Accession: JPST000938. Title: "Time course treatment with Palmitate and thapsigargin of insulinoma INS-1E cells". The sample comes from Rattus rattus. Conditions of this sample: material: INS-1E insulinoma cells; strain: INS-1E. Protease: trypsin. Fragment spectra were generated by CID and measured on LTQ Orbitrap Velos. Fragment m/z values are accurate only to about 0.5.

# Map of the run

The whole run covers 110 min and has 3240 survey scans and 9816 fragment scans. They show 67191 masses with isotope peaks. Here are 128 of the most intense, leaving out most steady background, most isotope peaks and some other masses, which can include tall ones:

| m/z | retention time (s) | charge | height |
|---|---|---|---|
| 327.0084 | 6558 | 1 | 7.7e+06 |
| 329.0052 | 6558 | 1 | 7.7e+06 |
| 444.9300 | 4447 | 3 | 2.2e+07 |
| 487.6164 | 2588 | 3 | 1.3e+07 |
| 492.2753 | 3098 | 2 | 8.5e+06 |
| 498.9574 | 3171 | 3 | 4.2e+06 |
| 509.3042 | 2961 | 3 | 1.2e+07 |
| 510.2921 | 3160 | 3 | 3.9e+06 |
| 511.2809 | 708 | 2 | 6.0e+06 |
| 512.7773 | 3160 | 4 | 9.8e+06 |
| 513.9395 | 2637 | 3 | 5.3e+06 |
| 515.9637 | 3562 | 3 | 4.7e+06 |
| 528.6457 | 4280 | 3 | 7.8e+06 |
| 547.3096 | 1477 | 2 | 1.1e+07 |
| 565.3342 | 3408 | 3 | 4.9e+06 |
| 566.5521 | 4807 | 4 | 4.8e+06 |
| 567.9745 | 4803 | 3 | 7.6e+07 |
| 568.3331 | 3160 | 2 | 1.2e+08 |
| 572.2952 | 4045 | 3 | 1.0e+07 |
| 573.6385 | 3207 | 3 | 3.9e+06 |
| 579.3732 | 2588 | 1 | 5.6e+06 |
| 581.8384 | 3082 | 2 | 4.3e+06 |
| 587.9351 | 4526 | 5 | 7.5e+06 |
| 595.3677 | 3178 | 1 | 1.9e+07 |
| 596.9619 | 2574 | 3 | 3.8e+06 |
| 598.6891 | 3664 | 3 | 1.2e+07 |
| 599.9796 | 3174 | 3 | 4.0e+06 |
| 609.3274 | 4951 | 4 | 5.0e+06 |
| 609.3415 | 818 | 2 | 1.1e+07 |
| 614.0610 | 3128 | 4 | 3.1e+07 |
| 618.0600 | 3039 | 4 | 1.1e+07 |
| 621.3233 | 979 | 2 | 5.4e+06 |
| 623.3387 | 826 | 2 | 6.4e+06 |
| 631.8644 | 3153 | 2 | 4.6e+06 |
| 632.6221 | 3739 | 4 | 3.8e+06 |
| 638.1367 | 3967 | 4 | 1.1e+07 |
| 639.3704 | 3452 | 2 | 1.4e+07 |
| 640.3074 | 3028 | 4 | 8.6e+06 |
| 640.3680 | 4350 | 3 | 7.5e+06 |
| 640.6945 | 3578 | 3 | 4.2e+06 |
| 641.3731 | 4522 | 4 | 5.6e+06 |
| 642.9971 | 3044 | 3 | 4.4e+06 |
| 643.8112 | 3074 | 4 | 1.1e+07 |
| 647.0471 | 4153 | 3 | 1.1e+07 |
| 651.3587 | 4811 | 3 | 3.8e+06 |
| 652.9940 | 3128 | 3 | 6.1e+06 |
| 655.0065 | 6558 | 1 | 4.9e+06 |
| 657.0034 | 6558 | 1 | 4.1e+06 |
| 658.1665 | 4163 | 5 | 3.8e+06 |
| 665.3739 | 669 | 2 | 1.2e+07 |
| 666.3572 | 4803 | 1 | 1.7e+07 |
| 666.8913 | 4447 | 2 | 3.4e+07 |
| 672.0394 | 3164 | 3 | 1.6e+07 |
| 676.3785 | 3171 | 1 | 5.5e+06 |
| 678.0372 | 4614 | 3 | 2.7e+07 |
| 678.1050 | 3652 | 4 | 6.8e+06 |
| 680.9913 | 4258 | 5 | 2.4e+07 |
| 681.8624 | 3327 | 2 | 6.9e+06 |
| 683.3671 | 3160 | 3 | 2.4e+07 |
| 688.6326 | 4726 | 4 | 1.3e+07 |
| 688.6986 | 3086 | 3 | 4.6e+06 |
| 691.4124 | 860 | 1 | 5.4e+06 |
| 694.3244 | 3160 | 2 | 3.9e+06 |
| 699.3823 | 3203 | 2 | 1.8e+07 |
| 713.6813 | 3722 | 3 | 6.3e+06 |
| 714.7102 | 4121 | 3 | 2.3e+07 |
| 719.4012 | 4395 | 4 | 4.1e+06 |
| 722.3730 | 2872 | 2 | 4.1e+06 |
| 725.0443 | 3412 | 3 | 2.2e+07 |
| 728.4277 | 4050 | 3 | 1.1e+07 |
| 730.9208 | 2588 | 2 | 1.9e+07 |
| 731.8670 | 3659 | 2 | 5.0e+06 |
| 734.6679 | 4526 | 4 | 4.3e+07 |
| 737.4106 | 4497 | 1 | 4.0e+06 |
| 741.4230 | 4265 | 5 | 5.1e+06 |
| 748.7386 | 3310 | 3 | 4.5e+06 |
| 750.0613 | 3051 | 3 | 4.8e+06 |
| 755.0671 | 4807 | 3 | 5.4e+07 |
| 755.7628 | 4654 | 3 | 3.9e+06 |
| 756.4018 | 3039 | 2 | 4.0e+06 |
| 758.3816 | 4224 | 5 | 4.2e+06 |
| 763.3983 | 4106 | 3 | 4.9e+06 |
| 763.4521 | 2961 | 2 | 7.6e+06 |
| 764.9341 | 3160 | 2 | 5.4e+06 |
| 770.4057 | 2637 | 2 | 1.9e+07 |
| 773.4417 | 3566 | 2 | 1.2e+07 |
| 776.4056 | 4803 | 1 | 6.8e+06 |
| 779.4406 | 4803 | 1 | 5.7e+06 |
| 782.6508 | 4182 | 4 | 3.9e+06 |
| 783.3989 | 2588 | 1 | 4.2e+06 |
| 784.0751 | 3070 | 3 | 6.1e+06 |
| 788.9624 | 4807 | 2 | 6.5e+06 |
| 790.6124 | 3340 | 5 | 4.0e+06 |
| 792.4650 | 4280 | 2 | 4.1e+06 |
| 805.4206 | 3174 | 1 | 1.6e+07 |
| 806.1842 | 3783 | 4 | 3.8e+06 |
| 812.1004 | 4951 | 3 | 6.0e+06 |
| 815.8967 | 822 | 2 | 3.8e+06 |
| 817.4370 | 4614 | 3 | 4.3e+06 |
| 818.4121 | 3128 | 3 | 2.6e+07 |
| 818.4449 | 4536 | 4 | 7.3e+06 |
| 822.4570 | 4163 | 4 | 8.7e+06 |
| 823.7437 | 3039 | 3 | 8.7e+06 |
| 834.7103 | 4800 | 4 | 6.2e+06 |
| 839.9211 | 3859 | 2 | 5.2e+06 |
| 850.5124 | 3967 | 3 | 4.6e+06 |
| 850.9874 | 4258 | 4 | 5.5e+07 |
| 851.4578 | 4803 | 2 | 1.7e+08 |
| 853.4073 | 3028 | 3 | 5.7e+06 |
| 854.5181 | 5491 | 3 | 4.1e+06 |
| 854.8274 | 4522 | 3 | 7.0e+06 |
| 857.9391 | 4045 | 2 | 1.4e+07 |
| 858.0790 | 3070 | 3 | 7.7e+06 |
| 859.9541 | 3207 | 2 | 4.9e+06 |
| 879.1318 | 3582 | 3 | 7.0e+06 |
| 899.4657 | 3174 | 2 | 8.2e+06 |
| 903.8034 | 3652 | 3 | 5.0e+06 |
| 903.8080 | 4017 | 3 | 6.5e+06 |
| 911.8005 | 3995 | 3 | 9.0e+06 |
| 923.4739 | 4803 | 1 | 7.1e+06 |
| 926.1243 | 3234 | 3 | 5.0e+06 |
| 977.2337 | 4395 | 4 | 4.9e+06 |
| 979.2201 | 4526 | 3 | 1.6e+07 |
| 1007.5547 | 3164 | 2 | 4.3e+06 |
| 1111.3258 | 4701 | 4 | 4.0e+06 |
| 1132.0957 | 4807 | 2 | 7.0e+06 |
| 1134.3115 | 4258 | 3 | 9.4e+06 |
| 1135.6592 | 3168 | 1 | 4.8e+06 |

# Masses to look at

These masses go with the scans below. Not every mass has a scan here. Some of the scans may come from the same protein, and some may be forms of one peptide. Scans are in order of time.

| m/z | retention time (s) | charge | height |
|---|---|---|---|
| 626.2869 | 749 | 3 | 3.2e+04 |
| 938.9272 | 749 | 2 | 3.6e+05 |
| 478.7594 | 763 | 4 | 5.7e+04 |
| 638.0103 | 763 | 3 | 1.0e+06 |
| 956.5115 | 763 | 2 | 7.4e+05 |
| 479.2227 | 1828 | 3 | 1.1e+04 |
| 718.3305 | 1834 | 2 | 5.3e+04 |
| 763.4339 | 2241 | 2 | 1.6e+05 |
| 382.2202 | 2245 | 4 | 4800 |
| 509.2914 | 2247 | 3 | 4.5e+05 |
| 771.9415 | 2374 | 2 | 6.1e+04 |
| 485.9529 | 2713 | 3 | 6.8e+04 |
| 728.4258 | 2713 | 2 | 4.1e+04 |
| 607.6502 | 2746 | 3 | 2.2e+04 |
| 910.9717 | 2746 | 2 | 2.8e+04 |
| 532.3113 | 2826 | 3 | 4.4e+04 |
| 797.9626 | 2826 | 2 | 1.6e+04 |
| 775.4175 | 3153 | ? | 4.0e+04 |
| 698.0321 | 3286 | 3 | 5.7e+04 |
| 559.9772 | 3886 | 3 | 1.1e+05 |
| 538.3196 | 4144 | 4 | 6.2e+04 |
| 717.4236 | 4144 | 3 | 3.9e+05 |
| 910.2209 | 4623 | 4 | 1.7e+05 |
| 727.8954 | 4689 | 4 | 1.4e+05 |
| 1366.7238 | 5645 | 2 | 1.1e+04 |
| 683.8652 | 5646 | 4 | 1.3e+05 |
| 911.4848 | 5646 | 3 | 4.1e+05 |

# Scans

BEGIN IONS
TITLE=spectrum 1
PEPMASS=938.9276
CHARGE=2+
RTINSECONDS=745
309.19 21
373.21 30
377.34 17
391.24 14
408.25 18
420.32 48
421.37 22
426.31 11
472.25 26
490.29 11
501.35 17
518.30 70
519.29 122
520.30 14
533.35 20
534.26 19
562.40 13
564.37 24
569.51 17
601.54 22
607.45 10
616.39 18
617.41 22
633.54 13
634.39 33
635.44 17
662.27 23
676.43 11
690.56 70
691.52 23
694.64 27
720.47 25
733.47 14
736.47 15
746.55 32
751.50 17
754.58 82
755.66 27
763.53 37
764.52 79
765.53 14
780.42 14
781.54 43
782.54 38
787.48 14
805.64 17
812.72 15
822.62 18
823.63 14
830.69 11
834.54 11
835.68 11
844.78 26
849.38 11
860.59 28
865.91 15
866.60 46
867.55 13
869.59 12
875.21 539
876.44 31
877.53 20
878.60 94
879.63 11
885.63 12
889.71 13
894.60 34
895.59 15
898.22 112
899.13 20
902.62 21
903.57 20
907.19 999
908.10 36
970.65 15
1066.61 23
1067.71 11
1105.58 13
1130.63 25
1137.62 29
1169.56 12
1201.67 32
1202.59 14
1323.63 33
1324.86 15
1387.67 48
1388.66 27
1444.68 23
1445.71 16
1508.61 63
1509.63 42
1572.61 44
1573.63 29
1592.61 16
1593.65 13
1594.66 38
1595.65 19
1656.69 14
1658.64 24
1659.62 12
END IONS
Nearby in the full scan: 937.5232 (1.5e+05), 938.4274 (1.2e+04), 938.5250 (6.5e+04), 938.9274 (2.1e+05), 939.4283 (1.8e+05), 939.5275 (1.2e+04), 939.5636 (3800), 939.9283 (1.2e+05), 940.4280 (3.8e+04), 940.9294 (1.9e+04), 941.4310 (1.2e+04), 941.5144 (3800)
Best hit: (ac)-M(ox)NSVGEAC(cam)TDM(ox)K(itraq8)R, 0.99
Labelled peaks: b8 907.19; a5 519.29; y3 754.58; y9 1387.67; b8+i 908.10; y7 1201.67; b3-H2O 373.21; y9+i 1388.66; y3+i 755.66; y9^2 694.64; b4-H2O 472.25; y6 1130.63; y7^2 601.54; y7+i 1202.59

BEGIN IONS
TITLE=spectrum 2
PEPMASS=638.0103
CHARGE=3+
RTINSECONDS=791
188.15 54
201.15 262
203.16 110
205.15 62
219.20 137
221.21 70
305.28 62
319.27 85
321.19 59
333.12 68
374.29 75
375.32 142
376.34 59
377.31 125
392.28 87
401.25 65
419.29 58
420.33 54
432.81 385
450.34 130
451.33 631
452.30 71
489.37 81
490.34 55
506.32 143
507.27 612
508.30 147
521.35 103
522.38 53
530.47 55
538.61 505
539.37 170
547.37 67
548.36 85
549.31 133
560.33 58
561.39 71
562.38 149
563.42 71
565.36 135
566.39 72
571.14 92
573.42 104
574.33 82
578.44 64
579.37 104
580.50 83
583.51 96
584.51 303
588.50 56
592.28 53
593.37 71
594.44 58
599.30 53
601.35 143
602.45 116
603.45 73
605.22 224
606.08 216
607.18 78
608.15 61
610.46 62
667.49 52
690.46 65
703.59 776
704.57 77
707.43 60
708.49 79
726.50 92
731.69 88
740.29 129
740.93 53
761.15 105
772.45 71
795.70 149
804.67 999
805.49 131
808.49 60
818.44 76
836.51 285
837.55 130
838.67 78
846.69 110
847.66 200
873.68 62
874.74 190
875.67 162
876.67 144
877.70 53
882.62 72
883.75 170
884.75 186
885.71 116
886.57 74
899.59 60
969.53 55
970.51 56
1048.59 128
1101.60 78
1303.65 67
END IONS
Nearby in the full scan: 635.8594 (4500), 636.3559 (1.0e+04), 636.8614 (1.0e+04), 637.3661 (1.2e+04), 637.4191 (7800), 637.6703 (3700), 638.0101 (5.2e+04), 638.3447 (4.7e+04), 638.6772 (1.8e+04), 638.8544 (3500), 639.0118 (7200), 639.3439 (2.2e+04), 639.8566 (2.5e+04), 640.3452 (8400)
Best hit: (itraq8)-SDISEPDREQK(itraq8), 0.99
Labelled peaks: y9^2 703.59; y1 451.33; b2 507.27; y6^2 538.61; y4^2 432.81; b5 836.51; y2-NH3 562.38; b2+i 508.30; b5+i 837.55; b7 1048.59; y10^2 761.15; y2 579.37; b10^2 731.69; b1 392.28; b2-H2O 489.37; y3 708.49; b5-H2O 818.44; y2-NH3+i 563.42; y1+i 452.30; y2-H2O 561.39; b4 707.43; a3 592.28; b9^2 667.49

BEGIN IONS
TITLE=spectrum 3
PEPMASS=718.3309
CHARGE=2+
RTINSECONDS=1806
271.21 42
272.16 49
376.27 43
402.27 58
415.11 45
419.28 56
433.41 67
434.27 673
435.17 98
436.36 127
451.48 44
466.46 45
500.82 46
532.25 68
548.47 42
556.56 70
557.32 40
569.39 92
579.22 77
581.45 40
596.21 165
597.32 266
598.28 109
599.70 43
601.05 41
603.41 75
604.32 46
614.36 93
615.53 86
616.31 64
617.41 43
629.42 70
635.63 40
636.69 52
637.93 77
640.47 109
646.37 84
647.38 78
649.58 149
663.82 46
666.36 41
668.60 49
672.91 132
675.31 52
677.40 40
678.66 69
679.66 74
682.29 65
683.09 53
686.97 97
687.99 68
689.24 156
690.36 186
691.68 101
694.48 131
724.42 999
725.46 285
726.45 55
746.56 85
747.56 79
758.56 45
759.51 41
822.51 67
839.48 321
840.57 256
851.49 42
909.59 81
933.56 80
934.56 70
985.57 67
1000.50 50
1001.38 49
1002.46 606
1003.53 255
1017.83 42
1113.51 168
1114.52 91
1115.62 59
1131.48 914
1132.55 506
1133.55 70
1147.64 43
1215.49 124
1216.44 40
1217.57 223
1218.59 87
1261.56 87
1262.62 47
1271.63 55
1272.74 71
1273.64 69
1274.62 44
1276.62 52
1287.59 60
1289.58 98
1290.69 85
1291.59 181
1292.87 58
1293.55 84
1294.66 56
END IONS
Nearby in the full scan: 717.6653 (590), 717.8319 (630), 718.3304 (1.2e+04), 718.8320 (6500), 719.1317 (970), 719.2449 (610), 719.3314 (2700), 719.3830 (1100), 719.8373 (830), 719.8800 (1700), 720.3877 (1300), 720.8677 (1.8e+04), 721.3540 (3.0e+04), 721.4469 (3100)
Best hit: (itraq8)-EYDQC(cam)FNR, 0.99
Labelled peaks: y5 724.42; b1 434.27; y7 1002.46; y6 839.48; y5+i 725.46; b2 597.32; y7+i 1003.53; y4 596.21; b3-H2O 694.48; y3 436.36; b2+i 598.28; b1+i 435.17; a2 569.39; b7 1261.56; y3-NH3 419.28; b5 1000.50; y2-NH3 272.16; b7+i 1262.62; b6 1147.64; y2-H2O 271.21

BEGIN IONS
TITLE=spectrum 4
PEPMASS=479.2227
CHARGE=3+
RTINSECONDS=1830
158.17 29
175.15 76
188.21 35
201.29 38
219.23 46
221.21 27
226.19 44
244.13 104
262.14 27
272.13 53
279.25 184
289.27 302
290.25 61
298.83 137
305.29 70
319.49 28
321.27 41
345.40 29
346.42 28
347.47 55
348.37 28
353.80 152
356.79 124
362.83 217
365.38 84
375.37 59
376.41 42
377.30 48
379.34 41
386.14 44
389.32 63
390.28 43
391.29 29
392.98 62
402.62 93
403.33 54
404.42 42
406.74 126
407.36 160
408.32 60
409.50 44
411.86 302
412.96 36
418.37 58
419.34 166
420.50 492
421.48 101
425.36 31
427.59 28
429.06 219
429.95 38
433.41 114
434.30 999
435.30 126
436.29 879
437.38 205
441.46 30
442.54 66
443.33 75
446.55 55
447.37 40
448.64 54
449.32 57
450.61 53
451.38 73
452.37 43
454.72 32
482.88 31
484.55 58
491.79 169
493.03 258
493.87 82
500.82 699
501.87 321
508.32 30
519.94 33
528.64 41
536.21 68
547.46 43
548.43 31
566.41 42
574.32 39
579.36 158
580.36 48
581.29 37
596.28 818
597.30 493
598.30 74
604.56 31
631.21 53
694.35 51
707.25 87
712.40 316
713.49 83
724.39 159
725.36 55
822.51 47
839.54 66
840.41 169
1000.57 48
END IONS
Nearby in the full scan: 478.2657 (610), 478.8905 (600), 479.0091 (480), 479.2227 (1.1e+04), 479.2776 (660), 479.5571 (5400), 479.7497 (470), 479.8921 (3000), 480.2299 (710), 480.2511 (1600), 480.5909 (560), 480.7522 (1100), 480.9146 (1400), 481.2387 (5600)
The same neutral mass as scan 3, in a different charge state and at about the same time. Recurring here: that scan's b1, b5, y3, y4 and y5.
Best hit: (itraq8)-EYDQC(cam)FNR, 0.99
Labelled peaks: b1 434.30; y3 436.29; y4 596.28; b5^2 500.82; y6^2 420.50; b3 712.40; y2 289.27; y5^2 362.83; y3+i 437.38; b4 840.41; b5-H2O^2 491.79; y3-NH3 419.34; y5 724.39; b2-H2O 579.36; y4^2 298.83; b1+i 435.30; b3^2 356.79; b3+i 713.49; y1 175.15; y5+i 725.36; y2-NH3 272.13; b3-H2O 694.35; b5 1000.57; b2-H2O+i 580.36; y1-NH3 158.17

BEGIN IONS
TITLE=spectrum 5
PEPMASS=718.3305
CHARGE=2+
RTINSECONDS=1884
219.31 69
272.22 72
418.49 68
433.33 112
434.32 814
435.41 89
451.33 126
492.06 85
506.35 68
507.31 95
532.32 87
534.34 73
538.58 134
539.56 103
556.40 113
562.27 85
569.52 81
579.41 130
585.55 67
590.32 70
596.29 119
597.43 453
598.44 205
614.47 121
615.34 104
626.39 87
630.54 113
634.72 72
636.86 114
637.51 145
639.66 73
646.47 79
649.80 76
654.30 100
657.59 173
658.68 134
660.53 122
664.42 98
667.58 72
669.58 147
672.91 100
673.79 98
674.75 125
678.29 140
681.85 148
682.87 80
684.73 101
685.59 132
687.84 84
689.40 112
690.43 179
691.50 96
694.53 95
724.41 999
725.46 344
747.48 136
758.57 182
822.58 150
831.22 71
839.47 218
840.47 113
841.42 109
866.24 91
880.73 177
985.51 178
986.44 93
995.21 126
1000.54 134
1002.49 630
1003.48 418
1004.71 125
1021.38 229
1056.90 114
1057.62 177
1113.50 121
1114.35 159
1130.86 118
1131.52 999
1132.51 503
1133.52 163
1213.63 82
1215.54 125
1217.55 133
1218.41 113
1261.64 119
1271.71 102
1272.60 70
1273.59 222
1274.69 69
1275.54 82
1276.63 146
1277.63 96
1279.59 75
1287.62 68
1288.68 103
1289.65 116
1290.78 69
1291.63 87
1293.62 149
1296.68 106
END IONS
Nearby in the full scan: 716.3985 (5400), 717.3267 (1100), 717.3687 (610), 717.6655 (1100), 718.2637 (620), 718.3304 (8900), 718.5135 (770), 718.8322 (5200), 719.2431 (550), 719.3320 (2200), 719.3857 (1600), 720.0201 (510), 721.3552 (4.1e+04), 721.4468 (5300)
The same neutral mass as scan 4, at another charge. Recurring here: that scan's b1, b5, y4 and y5.
Best hit: (itraq8)-EYDQC(cam)FNR, 0.99
Labelled peaks: y5 724.41; b1 434.32; y7 1002.49; b2 597.43; y7+i 1003.48; y5+i 725.46; y6 839.47; b2+i 598.44; b5 1000.54; b2-H2O 579.41; b7 1261.64; y4 596.29; b1+i 435.41; y2-NH3 272.22

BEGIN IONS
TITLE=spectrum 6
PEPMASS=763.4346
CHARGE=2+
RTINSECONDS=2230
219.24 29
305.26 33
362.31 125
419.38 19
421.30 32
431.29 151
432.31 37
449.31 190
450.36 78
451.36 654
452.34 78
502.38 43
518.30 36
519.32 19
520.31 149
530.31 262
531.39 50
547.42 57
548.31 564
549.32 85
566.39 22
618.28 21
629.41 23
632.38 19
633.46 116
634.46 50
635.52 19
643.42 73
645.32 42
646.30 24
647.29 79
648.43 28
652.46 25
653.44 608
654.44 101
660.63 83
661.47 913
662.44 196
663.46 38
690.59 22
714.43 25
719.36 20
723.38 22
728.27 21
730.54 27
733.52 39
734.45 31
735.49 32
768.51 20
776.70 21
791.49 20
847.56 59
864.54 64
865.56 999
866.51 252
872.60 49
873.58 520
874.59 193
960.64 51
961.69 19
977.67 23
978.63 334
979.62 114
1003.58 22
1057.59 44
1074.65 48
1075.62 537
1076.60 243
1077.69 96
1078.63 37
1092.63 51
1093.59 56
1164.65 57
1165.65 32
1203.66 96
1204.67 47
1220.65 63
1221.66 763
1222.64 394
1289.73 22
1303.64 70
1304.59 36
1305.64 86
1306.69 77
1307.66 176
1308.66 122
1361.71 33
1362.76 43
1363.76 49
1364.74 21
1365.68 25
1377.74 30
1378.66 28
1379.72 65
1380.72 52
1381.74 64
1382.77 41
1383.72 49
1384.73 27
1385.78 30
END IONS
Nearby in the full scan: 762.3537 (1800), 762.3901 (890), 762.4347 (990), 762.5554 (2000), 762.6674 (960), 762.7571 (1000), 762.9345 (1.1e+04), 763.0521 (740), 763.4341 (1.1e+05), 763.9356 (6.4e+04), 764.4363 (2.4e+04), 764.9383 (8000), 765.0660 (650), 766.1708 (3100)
Best hit: (itraq8)-GSVLPDSDK(itraq8), 0.99
Labelled peaks: y5 865.56; b4 661.47; y1 451.36; y3 653.44; b3 548.31; b8 1075.62; b6 873.58; y6 978.63; b3-H2O 530.31; y5+i 866.51; b8+i 1076.60; b4+i 662.44; b6+i 874.59; b2 449.31; b2-H2O 431.29; a3 520.31; b1 362.31; a4 633.46; y6+i 979.62; y3+i 654.44; y7 1077.69; b3+i 549.32; b2+i 450.36; y1+i 452.34; b4-H2O 643.42; y5-H2O 847.56; y8 1164.65; b8-H2O 1057.59; y7+i 1078.63; a2 421.30; y8+i 1165.65; a5 730.54; y2 566.39; y4 768.51

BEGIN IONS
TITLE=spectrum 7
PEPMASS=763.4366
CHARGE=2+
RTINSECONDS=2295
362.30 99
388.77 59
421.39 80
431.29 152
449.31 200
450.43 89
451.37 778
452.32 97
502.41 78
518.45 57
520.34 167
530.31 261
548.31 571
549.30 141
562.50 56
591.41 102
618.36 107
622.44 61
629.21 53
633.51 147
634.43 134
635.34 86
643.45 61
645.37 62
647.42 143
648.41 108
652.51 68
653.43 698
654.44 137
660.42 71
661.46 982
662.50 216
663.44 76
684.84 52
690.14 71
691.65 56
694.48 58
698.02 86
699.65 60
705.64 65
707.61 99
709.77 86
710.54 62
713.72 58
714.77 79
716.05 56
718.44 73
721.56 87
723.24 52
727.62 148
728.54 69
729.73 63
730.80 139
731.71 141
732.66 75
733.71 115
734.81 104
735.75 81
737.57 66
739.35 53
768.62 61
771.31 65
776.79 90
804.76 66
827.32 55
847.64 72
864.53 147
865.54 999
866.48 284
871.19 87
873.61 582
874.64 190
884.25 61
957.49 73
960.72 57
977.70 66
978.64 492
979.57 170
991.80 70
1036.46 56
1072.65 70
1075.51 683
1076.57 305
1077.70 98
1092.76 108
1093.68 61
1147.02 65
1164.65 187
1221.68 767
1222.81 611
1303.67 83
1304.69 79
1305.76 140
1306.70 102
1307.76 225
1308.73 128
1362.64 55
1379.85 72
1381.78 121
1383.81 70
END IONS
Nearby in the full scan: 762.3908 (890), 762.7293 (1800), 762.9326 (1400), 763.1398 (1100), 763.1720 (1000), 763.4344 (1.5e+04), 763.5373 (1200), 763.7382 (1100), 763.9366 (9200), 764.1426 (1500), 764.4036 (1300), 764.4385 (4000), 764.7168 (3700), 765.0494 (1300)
The same precursor as scan 6. Recurring here: scan 6's b6, b8, y1, y3, y5, y6, y7 and y8.
Best hit: (itraq8)-GSVLPDSDK(itraq8), 0.99
Labelled peaks: y5 865.54; b4 661.46; y1 451.37; y3 653.43; b8 1075.51; b6 873.61; b3 548.31; y6 978.64; b8+i 1076.57; y5+i 866.48; b3-H2O or y7-H2O^2 530.31; b4+i 662.50; b2 449.31; b6+i 874.64; y8 1164.65; y6+i 979.57; a3 520.34; b2-H2O 431.29; a4 633.51; b3+i 549.30; y3+i 654.44; b1 362.30; y7 1077.70; y1+i 452.32; a2 421.39; b4-H2O 643.45

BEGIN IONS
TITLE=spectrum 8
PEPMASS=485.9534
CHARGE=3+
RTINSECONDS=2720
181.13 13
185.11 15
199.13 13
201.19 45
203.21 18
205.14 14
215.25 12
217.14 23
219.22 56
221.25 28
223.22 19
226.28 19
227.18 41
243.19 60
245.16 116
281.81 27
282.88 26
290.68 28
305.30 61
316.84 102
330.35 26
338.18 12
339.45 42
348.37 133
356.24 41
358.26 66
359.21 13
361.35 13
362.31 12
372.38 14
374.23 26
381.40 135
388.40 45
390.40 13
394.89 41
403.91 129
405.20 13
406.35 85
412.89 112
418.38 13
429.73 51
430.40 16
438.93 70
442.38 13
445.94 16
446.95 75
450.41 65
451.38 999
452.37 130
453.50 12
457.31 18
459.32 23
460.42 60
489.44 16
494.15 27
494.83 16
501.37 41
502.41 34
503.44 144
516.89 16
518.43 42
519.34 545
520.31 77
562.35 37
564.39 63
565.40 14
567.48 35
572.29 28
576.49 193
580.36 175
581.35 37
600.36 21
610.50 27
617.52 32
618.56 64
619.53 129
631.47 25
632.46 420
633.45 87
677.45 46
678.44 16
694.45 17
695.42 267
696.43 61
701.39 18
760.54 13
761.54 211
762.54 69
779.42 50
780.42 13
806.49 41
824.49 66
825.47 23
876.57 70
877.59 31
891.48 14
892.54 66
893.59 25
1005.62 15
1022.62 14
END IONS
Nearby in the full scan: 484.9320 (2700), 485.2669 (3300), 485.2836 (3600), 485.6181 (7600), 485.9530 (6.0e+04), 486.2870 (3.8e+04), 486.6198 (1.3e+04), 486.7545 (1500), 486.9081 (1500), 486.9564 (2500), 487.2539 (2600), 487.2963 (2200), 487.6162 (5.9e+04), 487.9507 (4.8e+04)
Best hit: (itraq8)-TILEDEK(itraq8), 0.99
Labelled peaks: y1 451.38; b2 519.34; b3 632.46; y3 695.42; b4 761.54; y2 580.36; b6^2 503.44; b4^2 381.40; y3^2 348.37; y1+i 452.37; y4-H2O^2 403.91; y4^2 412.89; b3^2 316.84; b3+i 633.45; b1 406.35; b2+i 520.31; b5 876.57; b4+i 762.54; y4 824.49; y3+i 696.43; y3-H2O 677.45; y4-H2O 806.49; b2-H2O 501.37; y2-H2O 562.35; y2+i 581.35; b5+i 877.59; y4+i 825.47; y3-H2O+i 678.44

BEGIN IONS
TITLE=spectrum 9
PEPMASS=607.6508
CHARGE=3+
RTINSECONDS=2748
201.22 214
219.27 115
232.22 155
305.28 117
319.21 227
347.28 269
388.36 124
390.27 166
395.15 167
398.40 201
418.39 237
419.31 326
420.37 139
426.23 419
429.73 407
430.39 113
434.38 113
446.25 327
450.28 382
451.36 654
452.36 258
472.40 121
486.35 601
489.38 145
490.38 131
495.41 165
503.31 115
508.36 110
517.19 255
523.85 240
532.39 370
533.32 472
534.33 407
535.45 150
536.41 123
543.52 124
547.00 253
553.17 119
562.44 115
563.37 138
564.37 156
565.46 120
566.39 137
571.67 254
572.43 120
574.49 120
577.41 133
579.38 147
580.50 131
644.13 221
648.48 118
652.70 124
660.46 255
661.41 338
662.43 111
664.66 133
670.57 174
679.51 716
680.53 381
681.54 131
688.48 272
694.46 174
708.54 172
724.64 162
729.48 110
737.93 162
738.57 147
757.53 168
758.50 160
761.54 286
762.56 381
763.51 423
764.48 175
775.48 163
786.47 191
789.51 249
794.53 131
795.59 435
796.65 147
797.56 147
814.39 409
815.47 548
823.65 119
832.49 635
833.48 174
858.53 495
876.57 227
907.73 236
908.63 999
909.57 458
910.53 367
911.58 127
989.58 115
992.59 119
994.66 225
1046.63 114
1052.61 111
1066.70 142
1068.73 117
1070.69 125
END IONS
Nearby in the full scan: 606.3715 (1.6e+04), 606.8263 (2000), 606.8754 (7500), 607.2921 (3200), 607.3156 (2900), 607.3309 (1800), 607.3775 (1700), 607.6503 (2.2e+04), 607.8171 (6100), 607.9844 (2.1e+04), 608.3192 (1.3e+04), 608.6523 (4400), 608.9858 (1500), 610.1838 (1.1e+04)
Best hit: (itraq8)-NIQESLGNGSAVDGR, 0.99
Labelled peaks: b11-H2O^2 679.51; y9 832.49; b5-H2O 858.53; b13^2 795.59; b2 532.39; y7 661.41; y4 446.25; b1 419.31; b11^2 688.48; y3 347.28; b3 660.46; b4 789.51; b7^2 523.85; b5 876.57; y9+i 833.48; y8 775.48; b12^2 737.93; y2 232.22; y8^2 388.36; b6 989.58; b7 1046.63; y7+i 662.43

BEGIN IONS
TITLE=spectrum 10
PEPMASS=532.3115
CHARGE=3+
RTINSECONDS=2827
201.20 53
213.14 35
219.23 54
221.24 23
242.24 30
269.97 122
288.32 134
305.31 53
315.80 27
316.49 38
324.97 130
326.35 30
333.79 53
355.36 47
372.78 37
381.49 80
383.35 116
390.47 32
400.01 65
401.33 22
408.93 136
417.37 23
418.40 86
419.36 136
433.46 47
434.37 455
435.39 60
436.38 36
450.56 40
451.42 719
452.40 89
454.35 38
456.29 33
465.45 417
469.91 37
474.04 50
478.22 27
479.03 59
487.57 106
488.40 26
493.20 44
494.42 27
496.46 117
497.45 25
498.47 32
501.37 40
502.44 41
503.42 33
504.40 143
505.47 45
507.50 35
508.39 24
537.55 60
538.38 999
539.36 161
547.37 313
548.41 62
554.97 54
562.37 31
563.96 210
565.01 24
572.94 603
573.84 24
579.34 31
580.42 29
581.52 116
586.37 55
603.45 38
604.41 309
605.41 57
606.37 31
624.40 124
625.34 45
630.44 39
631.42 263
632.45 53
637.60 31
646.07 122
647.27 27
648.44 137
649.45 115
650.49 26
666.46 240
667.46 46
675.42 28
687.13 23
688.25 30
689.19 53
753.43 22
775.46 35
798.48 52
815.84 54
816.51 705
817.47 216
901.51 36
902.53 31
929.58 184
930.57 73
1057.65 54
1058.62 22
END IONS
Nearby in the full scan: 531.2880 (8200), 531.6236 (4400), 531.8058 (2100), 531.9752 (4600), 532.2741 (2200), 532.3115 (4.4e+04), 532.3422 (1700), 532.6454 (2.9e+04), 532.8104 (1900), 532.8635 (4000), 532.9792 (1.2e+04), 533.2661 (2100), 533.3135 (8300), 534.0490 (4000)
Best hit: (itraq8)-ELGPDLQSK(itraq8), 0.99
Labelled peaks: y2 538.38; y1 451.42; b5 816.51; b8^2 572.94; b1 434.37; b6^2 465.45; b2 547.37; b3 604.41; y3 666.46; b5+i 817.47; b8-H2O^2 563.96; b6 929.58; y2+i 539.36; y3-H2O 648.44; b5^2 408.93; y2^2 269.97; y6^2 496.46; y8^2 581.52; y6-H2O^2 487.57; y1+i 452.40; b6+i 930.57; b2+i 548.41; b1+i 435.39; b3+i 605.41; b3-H2O 586.37; b7 1057.65; y3+i 667.46; b7+i 1058.62

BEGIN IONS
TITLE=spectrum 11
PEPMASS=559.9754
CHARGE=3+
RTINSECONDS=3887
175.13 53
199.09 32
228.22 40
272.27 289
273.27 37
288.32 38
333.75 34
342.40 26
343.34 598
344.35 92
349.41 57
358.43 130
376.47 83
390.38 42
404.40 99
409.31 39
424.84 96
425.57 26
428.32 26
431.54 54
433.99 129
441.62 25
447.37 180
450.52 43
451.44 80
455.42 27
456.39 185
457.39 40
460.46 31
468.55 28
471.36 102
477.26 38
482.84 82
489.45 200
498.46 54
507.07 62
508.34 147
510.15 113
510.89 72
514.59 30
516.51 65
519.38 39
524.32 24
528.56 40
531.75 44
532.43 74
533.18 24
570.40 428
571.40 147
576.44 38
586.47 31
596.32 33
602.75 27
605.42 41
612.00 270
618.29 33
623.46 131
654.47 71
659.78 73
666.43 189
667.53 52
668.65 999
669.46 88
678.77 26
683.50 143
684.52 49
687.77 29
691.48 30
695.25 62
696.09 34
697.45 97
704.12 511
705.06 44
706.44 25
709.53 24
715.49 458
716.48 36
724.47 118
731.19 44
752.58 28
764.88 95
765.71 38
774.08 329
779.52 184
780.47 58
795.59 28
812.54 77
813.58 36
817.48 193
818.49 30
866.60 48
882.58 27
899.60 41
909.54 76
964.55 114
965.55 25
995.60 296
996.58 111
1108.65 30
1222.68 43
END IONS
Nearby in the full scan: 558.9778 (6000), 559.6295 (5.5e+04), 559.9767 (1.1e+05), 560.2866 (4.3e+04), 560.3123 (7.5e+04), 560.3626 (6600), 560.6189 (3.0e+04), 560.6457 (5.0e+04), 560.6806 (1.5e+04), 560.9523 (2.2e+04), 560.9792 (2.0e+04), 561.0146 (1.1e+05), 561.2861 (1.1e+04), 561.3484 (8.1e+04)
Best hit: (itraq8)-VDM(ox)LSEINIAPR, 0.99
Labelled peaks: b9^2 668.65; y3 343.34; b10^2 704.12; y5 570.40; b6 995.60; y2 272.27; b8^2 612.00; b6-H2O^2 489.45; b3 666.43; y4 456.39; b4 779.52; y5+i 571.40; y6 683.50; b5^2 433.99; b6+i 996.58; b1 404.40; y7 812.54; y9^2 507.07; b4+i 780.47; y1 175.13; b3+i 667.53; y6+i 684.52; b5 866.60; b8 1222.68; y8^2 450.52; y8 899.60; y4+i 457.39; b2 519.38; y7+i 813.58; b7 1108.65; y6^2 342.40

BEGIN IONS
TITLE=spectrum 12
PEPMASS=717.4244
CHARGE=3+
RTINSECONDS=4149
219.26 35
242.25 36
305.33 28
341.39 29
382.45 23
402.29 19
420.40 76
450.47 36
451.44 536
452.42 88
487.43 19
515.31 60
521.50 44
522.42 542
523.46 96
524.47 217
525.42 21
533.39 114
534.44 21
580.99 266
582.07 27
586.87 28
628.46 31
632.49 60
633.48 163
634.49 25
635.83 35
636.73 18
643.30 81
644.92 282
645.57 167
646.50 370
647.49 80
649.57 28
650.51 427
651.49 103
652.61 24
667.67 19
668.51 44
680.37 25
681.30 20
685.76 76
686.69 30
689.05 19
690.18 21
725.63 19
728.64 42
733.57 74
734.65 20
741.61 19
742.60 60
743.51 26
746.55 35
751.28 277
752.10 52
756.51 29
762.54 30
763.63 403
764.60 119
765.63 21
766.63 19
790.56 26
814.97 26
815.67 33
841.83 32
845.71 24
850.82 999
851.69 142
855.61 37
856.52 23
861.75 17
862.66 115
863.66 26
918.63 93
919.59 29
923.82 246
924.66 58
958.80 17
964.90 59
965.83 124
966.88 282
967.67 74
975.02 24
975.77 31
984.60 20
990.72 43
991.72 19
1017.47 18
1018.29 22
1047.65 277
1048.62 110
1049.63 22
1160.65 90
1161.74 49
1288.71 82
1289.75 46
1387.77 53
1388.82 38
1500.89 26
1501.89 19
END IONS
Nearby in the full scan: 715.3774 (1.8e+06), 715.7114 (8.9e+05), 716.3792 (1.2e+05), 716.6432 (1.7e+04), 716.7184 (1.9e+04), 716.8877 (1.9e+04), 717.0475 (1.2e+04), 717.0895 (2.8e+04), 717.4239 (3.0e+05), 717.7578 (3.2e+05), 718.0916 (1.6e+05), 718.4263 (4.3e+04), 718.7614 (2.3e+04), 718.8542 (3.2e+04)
Best hit: (itraq8)-DIISGQELQVLQAK(itraq8), 0.99
Labelled peaks: b13^2 850.82; y2 522.42; y1 451.44; y3 650.51; y4 763.63; b3 646.50; b9^2 644.92; b7 1047.65; b11^2 751.28; b8^2 580.99; b7^2 524.47; y3-NH3 633.48; y4+i 764.60; y5 862.66; b2 533.39; b7+i 1048.62; y3+i 651.49; y2+i 523.46; b6 918.63; b8 1160.65; y1+i 452.42; b9 1288.71; b3+i 647.49; b1 420.40; b4 733.57; y3-H2O 632.49; b10 1387.77; b8+i 1161.74; b9+i 1289.75; y6 990.72; b10+i 1388.82; y4-NH3 746.55; b3-H2O 628.46; a5 762.54; b6+i 919.59; b5 790.56; b11 1500.89; y5+i 863.66; y3-NH3+i 634.49; y4^2 382.45; b2+i 534.44; b4+i 734.65; y6+i 991.72; b11+i 1501.89

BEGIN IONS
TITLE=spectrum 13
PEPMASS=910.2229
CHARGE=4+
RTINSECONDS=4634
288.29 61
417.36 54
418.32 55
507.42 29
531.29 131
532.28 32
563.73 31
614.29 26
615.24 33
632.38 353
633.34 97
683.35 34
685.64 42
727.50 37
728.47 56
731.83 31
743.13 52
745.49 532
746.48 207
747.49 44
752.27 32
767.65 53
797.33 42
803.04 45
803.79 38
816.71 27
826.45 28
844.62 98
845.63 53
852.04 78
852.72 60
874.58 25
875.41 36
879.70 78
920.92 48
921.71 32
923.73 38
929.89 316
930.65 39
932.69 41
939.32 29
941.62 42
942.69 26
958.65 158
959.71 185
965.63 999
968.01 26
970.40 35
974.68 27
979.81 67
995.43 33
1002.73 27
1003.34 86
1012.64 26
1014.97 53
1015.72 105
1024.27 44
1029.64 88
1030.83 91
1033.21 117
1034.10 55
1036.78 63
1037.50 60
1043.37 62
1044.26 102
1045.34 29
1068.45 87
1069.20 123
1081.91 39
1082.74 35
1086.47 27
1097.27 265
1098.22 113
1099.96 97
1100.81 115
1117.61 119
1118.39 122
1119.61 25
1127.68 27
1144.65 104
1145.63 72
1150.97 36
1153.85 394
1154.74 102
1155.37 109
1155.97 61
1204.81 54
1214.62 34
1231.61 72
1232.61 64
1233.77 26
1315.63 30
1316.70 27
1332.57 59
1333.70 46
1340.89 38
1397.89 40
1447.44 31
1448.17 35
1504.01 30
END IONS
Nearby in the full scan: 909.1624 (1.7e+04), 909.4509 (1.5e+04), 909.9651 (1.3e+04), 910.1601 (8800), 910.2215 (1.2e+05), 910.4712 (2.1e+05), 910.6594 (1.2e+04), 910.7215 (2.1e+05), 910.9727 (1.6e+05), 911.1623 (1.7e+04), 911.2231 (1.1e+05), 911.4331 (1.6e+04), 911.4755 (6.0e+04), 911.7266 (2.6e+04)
Best hit: none found

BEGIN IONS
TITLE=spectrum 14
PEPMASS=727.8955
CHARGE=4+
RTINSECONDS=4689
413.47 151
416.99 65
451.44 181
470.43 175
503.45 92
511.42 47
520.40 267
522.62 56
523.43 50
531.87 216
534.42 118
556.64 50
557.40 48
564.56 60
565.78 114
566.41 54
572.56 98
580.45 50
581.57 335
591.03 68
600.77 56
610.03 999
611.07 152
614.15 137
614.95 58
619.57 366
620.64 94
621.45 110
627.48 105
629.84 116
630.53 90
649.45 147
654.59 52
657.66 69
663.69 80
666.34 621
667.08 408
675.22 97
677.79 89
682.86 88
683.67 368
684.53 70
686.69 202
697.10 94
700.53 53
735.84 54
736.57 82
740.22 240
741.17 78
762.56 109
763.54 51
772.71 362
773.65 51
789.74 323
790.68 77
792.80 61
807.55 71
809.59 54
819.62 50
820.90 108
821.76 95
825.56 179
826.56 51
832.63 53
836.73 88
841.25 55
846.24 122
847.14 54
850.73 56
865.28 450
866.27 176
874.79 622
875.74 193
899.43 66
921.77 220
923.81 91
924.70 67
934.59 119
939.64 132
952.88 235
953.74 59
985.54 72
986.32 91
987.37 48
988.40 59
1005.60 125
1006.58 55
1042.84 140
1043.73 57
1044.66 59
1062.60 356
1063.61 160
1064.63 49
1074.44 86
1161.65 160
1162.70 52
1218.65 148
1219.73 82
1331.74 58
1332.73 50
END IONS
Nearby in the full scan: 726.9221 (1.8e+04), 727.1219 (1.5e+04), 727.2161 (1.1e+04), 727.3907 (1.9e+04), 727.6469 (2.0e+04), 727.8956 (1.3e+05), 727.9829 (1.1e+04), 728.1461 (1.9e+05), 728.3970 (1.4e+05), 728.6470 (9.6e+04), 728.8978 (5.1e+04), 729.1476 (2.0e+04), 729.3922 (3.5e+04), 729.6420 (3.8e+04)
Best hit: (itraq8)-TNELGDAGVGLVLQGLQNP(ox)TC(cam)K(itraq8), 0.75
Labelled peaks: b10^2 610.03; y13^2 874.79; b11^2 666.34; b15^2 865.28; y9^2 683.67; y8^2 619.57; b13^2 772.71; b8 1062.60; b9^2 581.57; y11^2 789.74; b2 520.40; y15^2 952.88; b16^2 921.77; y1 451.44; y4 825.56; y5^2 470.43; b9 1161.65; b8+i 1063.61; y4^2 413.47; b10 1218.65; b3 649.45; b18^2 1042.84; y5 939.64; b7 1005.60; y12^2 846.24; b6 934.59; y6^2 534.42; a3 621.45; b4 762.56; b14^2 836.73; y18^2 1074.44; y4-H2O 807.55; b8-H2O 1044.66; b11 1331.74; b7+i 1006.58; y4+i 826.56; b11+i 1332.73; b5 819.62

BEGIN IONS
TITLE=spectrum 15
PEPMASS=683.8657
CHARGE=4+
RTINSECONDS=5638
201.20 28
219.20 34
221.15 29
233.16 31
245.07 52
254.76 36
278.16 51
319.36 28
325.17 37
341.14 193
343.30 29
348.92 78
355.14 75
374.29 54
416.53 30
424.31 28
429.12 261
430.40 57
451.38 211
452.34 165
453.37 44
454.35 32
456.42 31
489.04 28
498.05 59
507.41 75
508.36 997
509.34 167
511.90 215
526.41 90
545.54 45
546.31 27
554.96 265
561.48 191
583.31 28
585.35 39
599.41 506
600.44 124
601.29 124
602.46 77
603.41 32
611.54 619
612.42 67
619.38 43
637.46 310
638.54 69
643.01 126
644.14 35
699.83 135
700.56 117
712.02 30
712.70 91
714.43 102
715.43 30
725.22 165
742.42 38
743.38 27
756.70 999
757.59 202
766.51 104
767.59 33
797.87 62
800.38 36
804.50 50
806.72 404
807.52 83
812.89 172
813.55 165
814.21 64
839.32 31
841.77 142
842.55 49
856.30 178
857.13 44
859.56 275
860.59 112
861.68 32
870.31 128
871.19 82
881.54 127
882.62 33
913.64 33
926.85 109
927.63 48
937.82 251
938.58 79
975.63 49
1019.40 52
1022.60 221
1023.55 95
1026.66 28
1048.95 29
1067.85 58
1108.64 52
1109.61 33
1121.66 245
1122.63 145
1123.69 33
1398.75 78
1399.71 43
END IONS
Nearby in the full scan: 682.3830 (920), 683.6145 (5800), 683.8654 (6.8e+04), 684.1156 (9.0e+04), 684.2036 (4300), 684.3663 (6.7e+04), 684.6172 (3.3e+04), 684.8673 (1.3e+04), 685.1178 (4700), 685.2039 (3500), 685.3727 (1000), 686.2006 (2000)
Best hit: (itraq8)-FFPYYVYNIIGGLDEEGK(itraq8), 0.99
Labelled peaks: b9^2 756.70; y2 508.36; y9^2 611.54; b2 599.41; y12^2 806.72; y3 637.46; b4 859.56; y8^2 554.96; y14^2 937.82; b6 1121.66; b5 1022.60; b5^2 511.90; y1 451.38; b6^2 561.48; y13^2 856.30; b10^2 812.89; y2+i 509.34; y11^2 725.22; b6+i 1122.63; b11^2 841.77; b12^2 870.31; y5 881.54; b7^2 643.01; b2+i 600.44; b4+i 860.59; b13^2 926.85; y4 766.51; b5+i 1023.55; y7^2 526.41; b8 1398.75; y3+i 638.54; y16^2 1067.85; y8 1108.64; y3-H2O 619.38; b8+i 1399.71; y2^2 254.76; y8+i 1109.61; y4+i 767.59; y5+i 882.62; a1 424.31

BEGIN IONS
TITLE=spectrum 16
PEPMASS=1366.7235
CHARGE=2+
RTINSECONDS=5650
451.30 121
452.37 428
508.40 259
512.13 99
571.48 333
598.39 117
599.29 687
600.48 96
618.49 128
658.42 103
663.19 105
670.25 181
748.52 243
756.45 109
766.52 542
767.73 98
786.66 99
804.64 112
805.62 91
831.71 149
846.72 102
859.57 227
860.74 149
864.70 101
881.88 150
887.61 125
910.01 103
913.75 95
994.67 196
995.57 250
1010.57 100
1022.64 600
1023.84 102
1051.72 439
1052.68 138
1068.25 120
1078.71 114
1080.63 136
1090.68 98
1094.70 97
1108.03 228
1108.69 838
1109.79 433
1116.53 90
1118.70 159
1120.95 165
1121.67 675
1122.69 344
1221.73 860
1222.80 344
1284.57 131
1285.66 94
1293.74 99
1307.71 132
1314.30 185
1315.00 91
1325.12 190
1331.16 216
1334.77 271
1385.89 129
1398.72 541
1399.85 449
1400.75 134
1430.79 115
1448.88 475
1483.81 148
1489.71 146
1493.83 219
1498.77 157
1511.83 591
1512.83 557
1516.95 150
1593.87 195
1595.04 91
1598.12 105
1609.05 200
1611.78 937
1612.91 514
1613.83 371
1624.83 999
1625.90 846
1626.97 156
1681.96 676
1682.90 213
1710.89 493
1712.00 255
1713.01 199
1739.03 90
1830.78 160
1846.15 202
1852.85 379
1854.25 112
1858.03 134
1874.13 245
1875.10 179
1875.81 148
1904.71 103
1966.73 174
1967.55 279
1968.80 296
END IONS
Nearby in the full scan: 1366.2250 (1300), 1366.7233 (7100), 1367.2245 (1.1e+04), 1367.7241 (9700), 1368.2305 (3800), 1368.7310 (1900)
The same neutral mass as scan 15, in a different charge state and at about the same time. The peaks in common include that scan's b4, b5, b6, b8, y1, y2, y4 and y8.
Best hit: (itraq8)-FFPYYVYNIIGGLDEEGK(itraq8), 0.99
Labelled peaks: b10 1624.83; y12 1611.78; y9 1221.73; b10+i 1625.90; y8 1108.69; b2 599.29; b11 1681.96; b6 1121.67; b5 1022.64; b9 1511.83; b9+i 1512.83; y4 766.52; b8 1398.72; y12+i 1612.91; y13 1710.89; y11 1448.88; b8+i 1399.85; y7 1051.72; y8+i 1109.79; b1 452.37; b6+i 1122.69; y9+i 1222.80; a2 571.48; y10 1334.77; y2 508.40; y13+i 1712.00; y14 1874.13; y4-H2O 748.52; b4 859.57; b9-H2O 1493.83; b11+i 1682.90; y6 994.67; y12-H2O 1593.87; y14+i 1875.10; b4+i 860.74; a9 1483.81; y7+i 1052.68; y1 451.30; b5+i 1023.84; y8-H2O 1090.68; b2+i 600.48; y12-H2O+i 1595.04; b12 1739.03

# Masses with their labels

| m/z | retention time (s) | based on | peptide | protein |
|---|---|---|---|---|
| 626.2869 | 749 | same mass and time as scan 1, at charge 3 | (ac)-M(ox)NSVGEAC(cam)TDM(ox)K(itraq8)R | Triap1 |
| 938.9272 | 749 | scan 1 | (ac)-M(ox)NSVGEAC(cam)TDM(ox)K(itraq8)R | Triap1 |
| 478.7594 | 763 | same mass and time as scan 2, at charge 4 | (itraq8)-SDISEPDREQK(itraq8) | Thoc2 |
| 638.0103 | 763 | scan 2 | (itraq8)-SDISEPDREQK(itraq8) | Thoc2 |
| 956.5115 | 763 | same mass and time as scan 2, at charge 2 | (itraq8)-SDISEPDREQK(itraq8) | Thoc2 |
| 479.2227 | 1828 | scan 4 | (itraq8)-EYDQC(cam)FNR | Triap1 |
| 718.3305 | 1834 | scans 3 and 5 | (itraq8)-EYDQC(cam)FNR | Triap1 |
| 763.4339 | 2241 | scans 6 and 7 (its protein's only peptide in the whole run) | (itraq8)-GSVLPDSDK(itraq8) | Scp2 (rests on one peptide) |
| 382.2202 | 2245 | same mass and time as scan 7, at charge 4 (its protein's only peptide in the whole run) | (itraq8)-GSVLPDSDK(itraq8) | Scp2 (rests on one peptide) |
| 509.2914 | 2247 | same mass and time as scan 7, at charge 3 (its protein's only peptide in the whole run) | (itraq8)-GSVLPDSDK(itraq8) | Scp2 (rests on one peptide) |
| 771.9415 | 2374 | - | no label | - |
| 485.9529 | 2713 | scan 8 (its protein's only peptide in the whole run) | (itraq8)-TILEDEK(itraq8) | Ldlr (rests on one peptide) |
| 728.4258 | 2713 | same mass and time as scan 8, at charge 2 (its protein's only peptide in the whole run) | (itraq8)-TILEDEK(itraq8) | Ldlr (rests on one peptide) |
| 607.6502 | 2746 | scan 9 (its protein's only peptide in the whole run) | (itraq8)-NIQESLGNGSAVDGR | Orc2 (rests on one peptide) |
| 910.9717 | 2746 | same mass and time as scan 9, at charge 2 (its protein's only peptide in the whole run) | (itraq8)-NIQESLGNGSAVDGR | Orc2 (rests on one peptide) |
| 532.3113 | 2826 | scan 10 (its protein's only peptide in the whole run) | (itraq8)-ELGPDLQSK(itraq8) | Mtcl1 (rests on one peptide) |
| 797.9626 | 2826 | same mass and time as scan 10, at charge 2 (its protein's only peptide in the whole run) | (itraq8)-ELGPDLQSK(itraq8) | Mtcl1 (rests on one peptide) |
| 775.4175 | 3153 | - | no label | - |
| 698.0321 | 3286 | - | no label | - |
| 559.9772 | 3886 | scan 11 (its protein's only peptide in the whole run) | (itraq8)-VDM(ox)LSEINIAPR | Cnot1 (rests on one peptide) |
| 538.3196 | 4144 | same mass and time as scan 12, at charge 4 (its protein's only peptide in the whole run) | (itraq8)-DIISGQELQVLQAK(itraq8) | Vars2 (rests on one peptide) |
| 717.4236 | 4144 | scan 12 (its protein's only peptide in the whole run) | (itraq8)-DIISGQELQVLQAK(itraq8) | Vars2 (rests on one peptide) |
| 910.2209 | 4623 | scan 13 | no label | - |
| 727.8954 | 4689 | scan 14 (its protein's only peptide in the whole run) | (itraq8)-TNELGDAGVGLVLQGLQNP(ox)TC(cam)K(itraq8) (uncertain) | Rnh1, if the peptide is right (rests on one peptide) |
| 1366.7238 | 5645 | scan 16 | (itraq8)-FFPYYVYNIIGGLDEEGK(itraq8) | Psmb1 |
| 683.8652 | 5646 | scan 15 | (itraq8)-FFPYYVYNIIGGLDEEGK(itraq8) | Psmb1 |
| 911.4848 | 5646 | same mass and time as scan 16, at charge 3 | (itraq8)-FFPYYVYNIIGGLDEEGK(itraq8) | Psmb1 |

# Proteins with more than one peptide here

- Scans 1, 3, 4 and 5: 2 peptides of RCG21156 (Triap1, A6J1U8, Rattus norvegicus). These scans cover residues 1-21 of its 76 residues.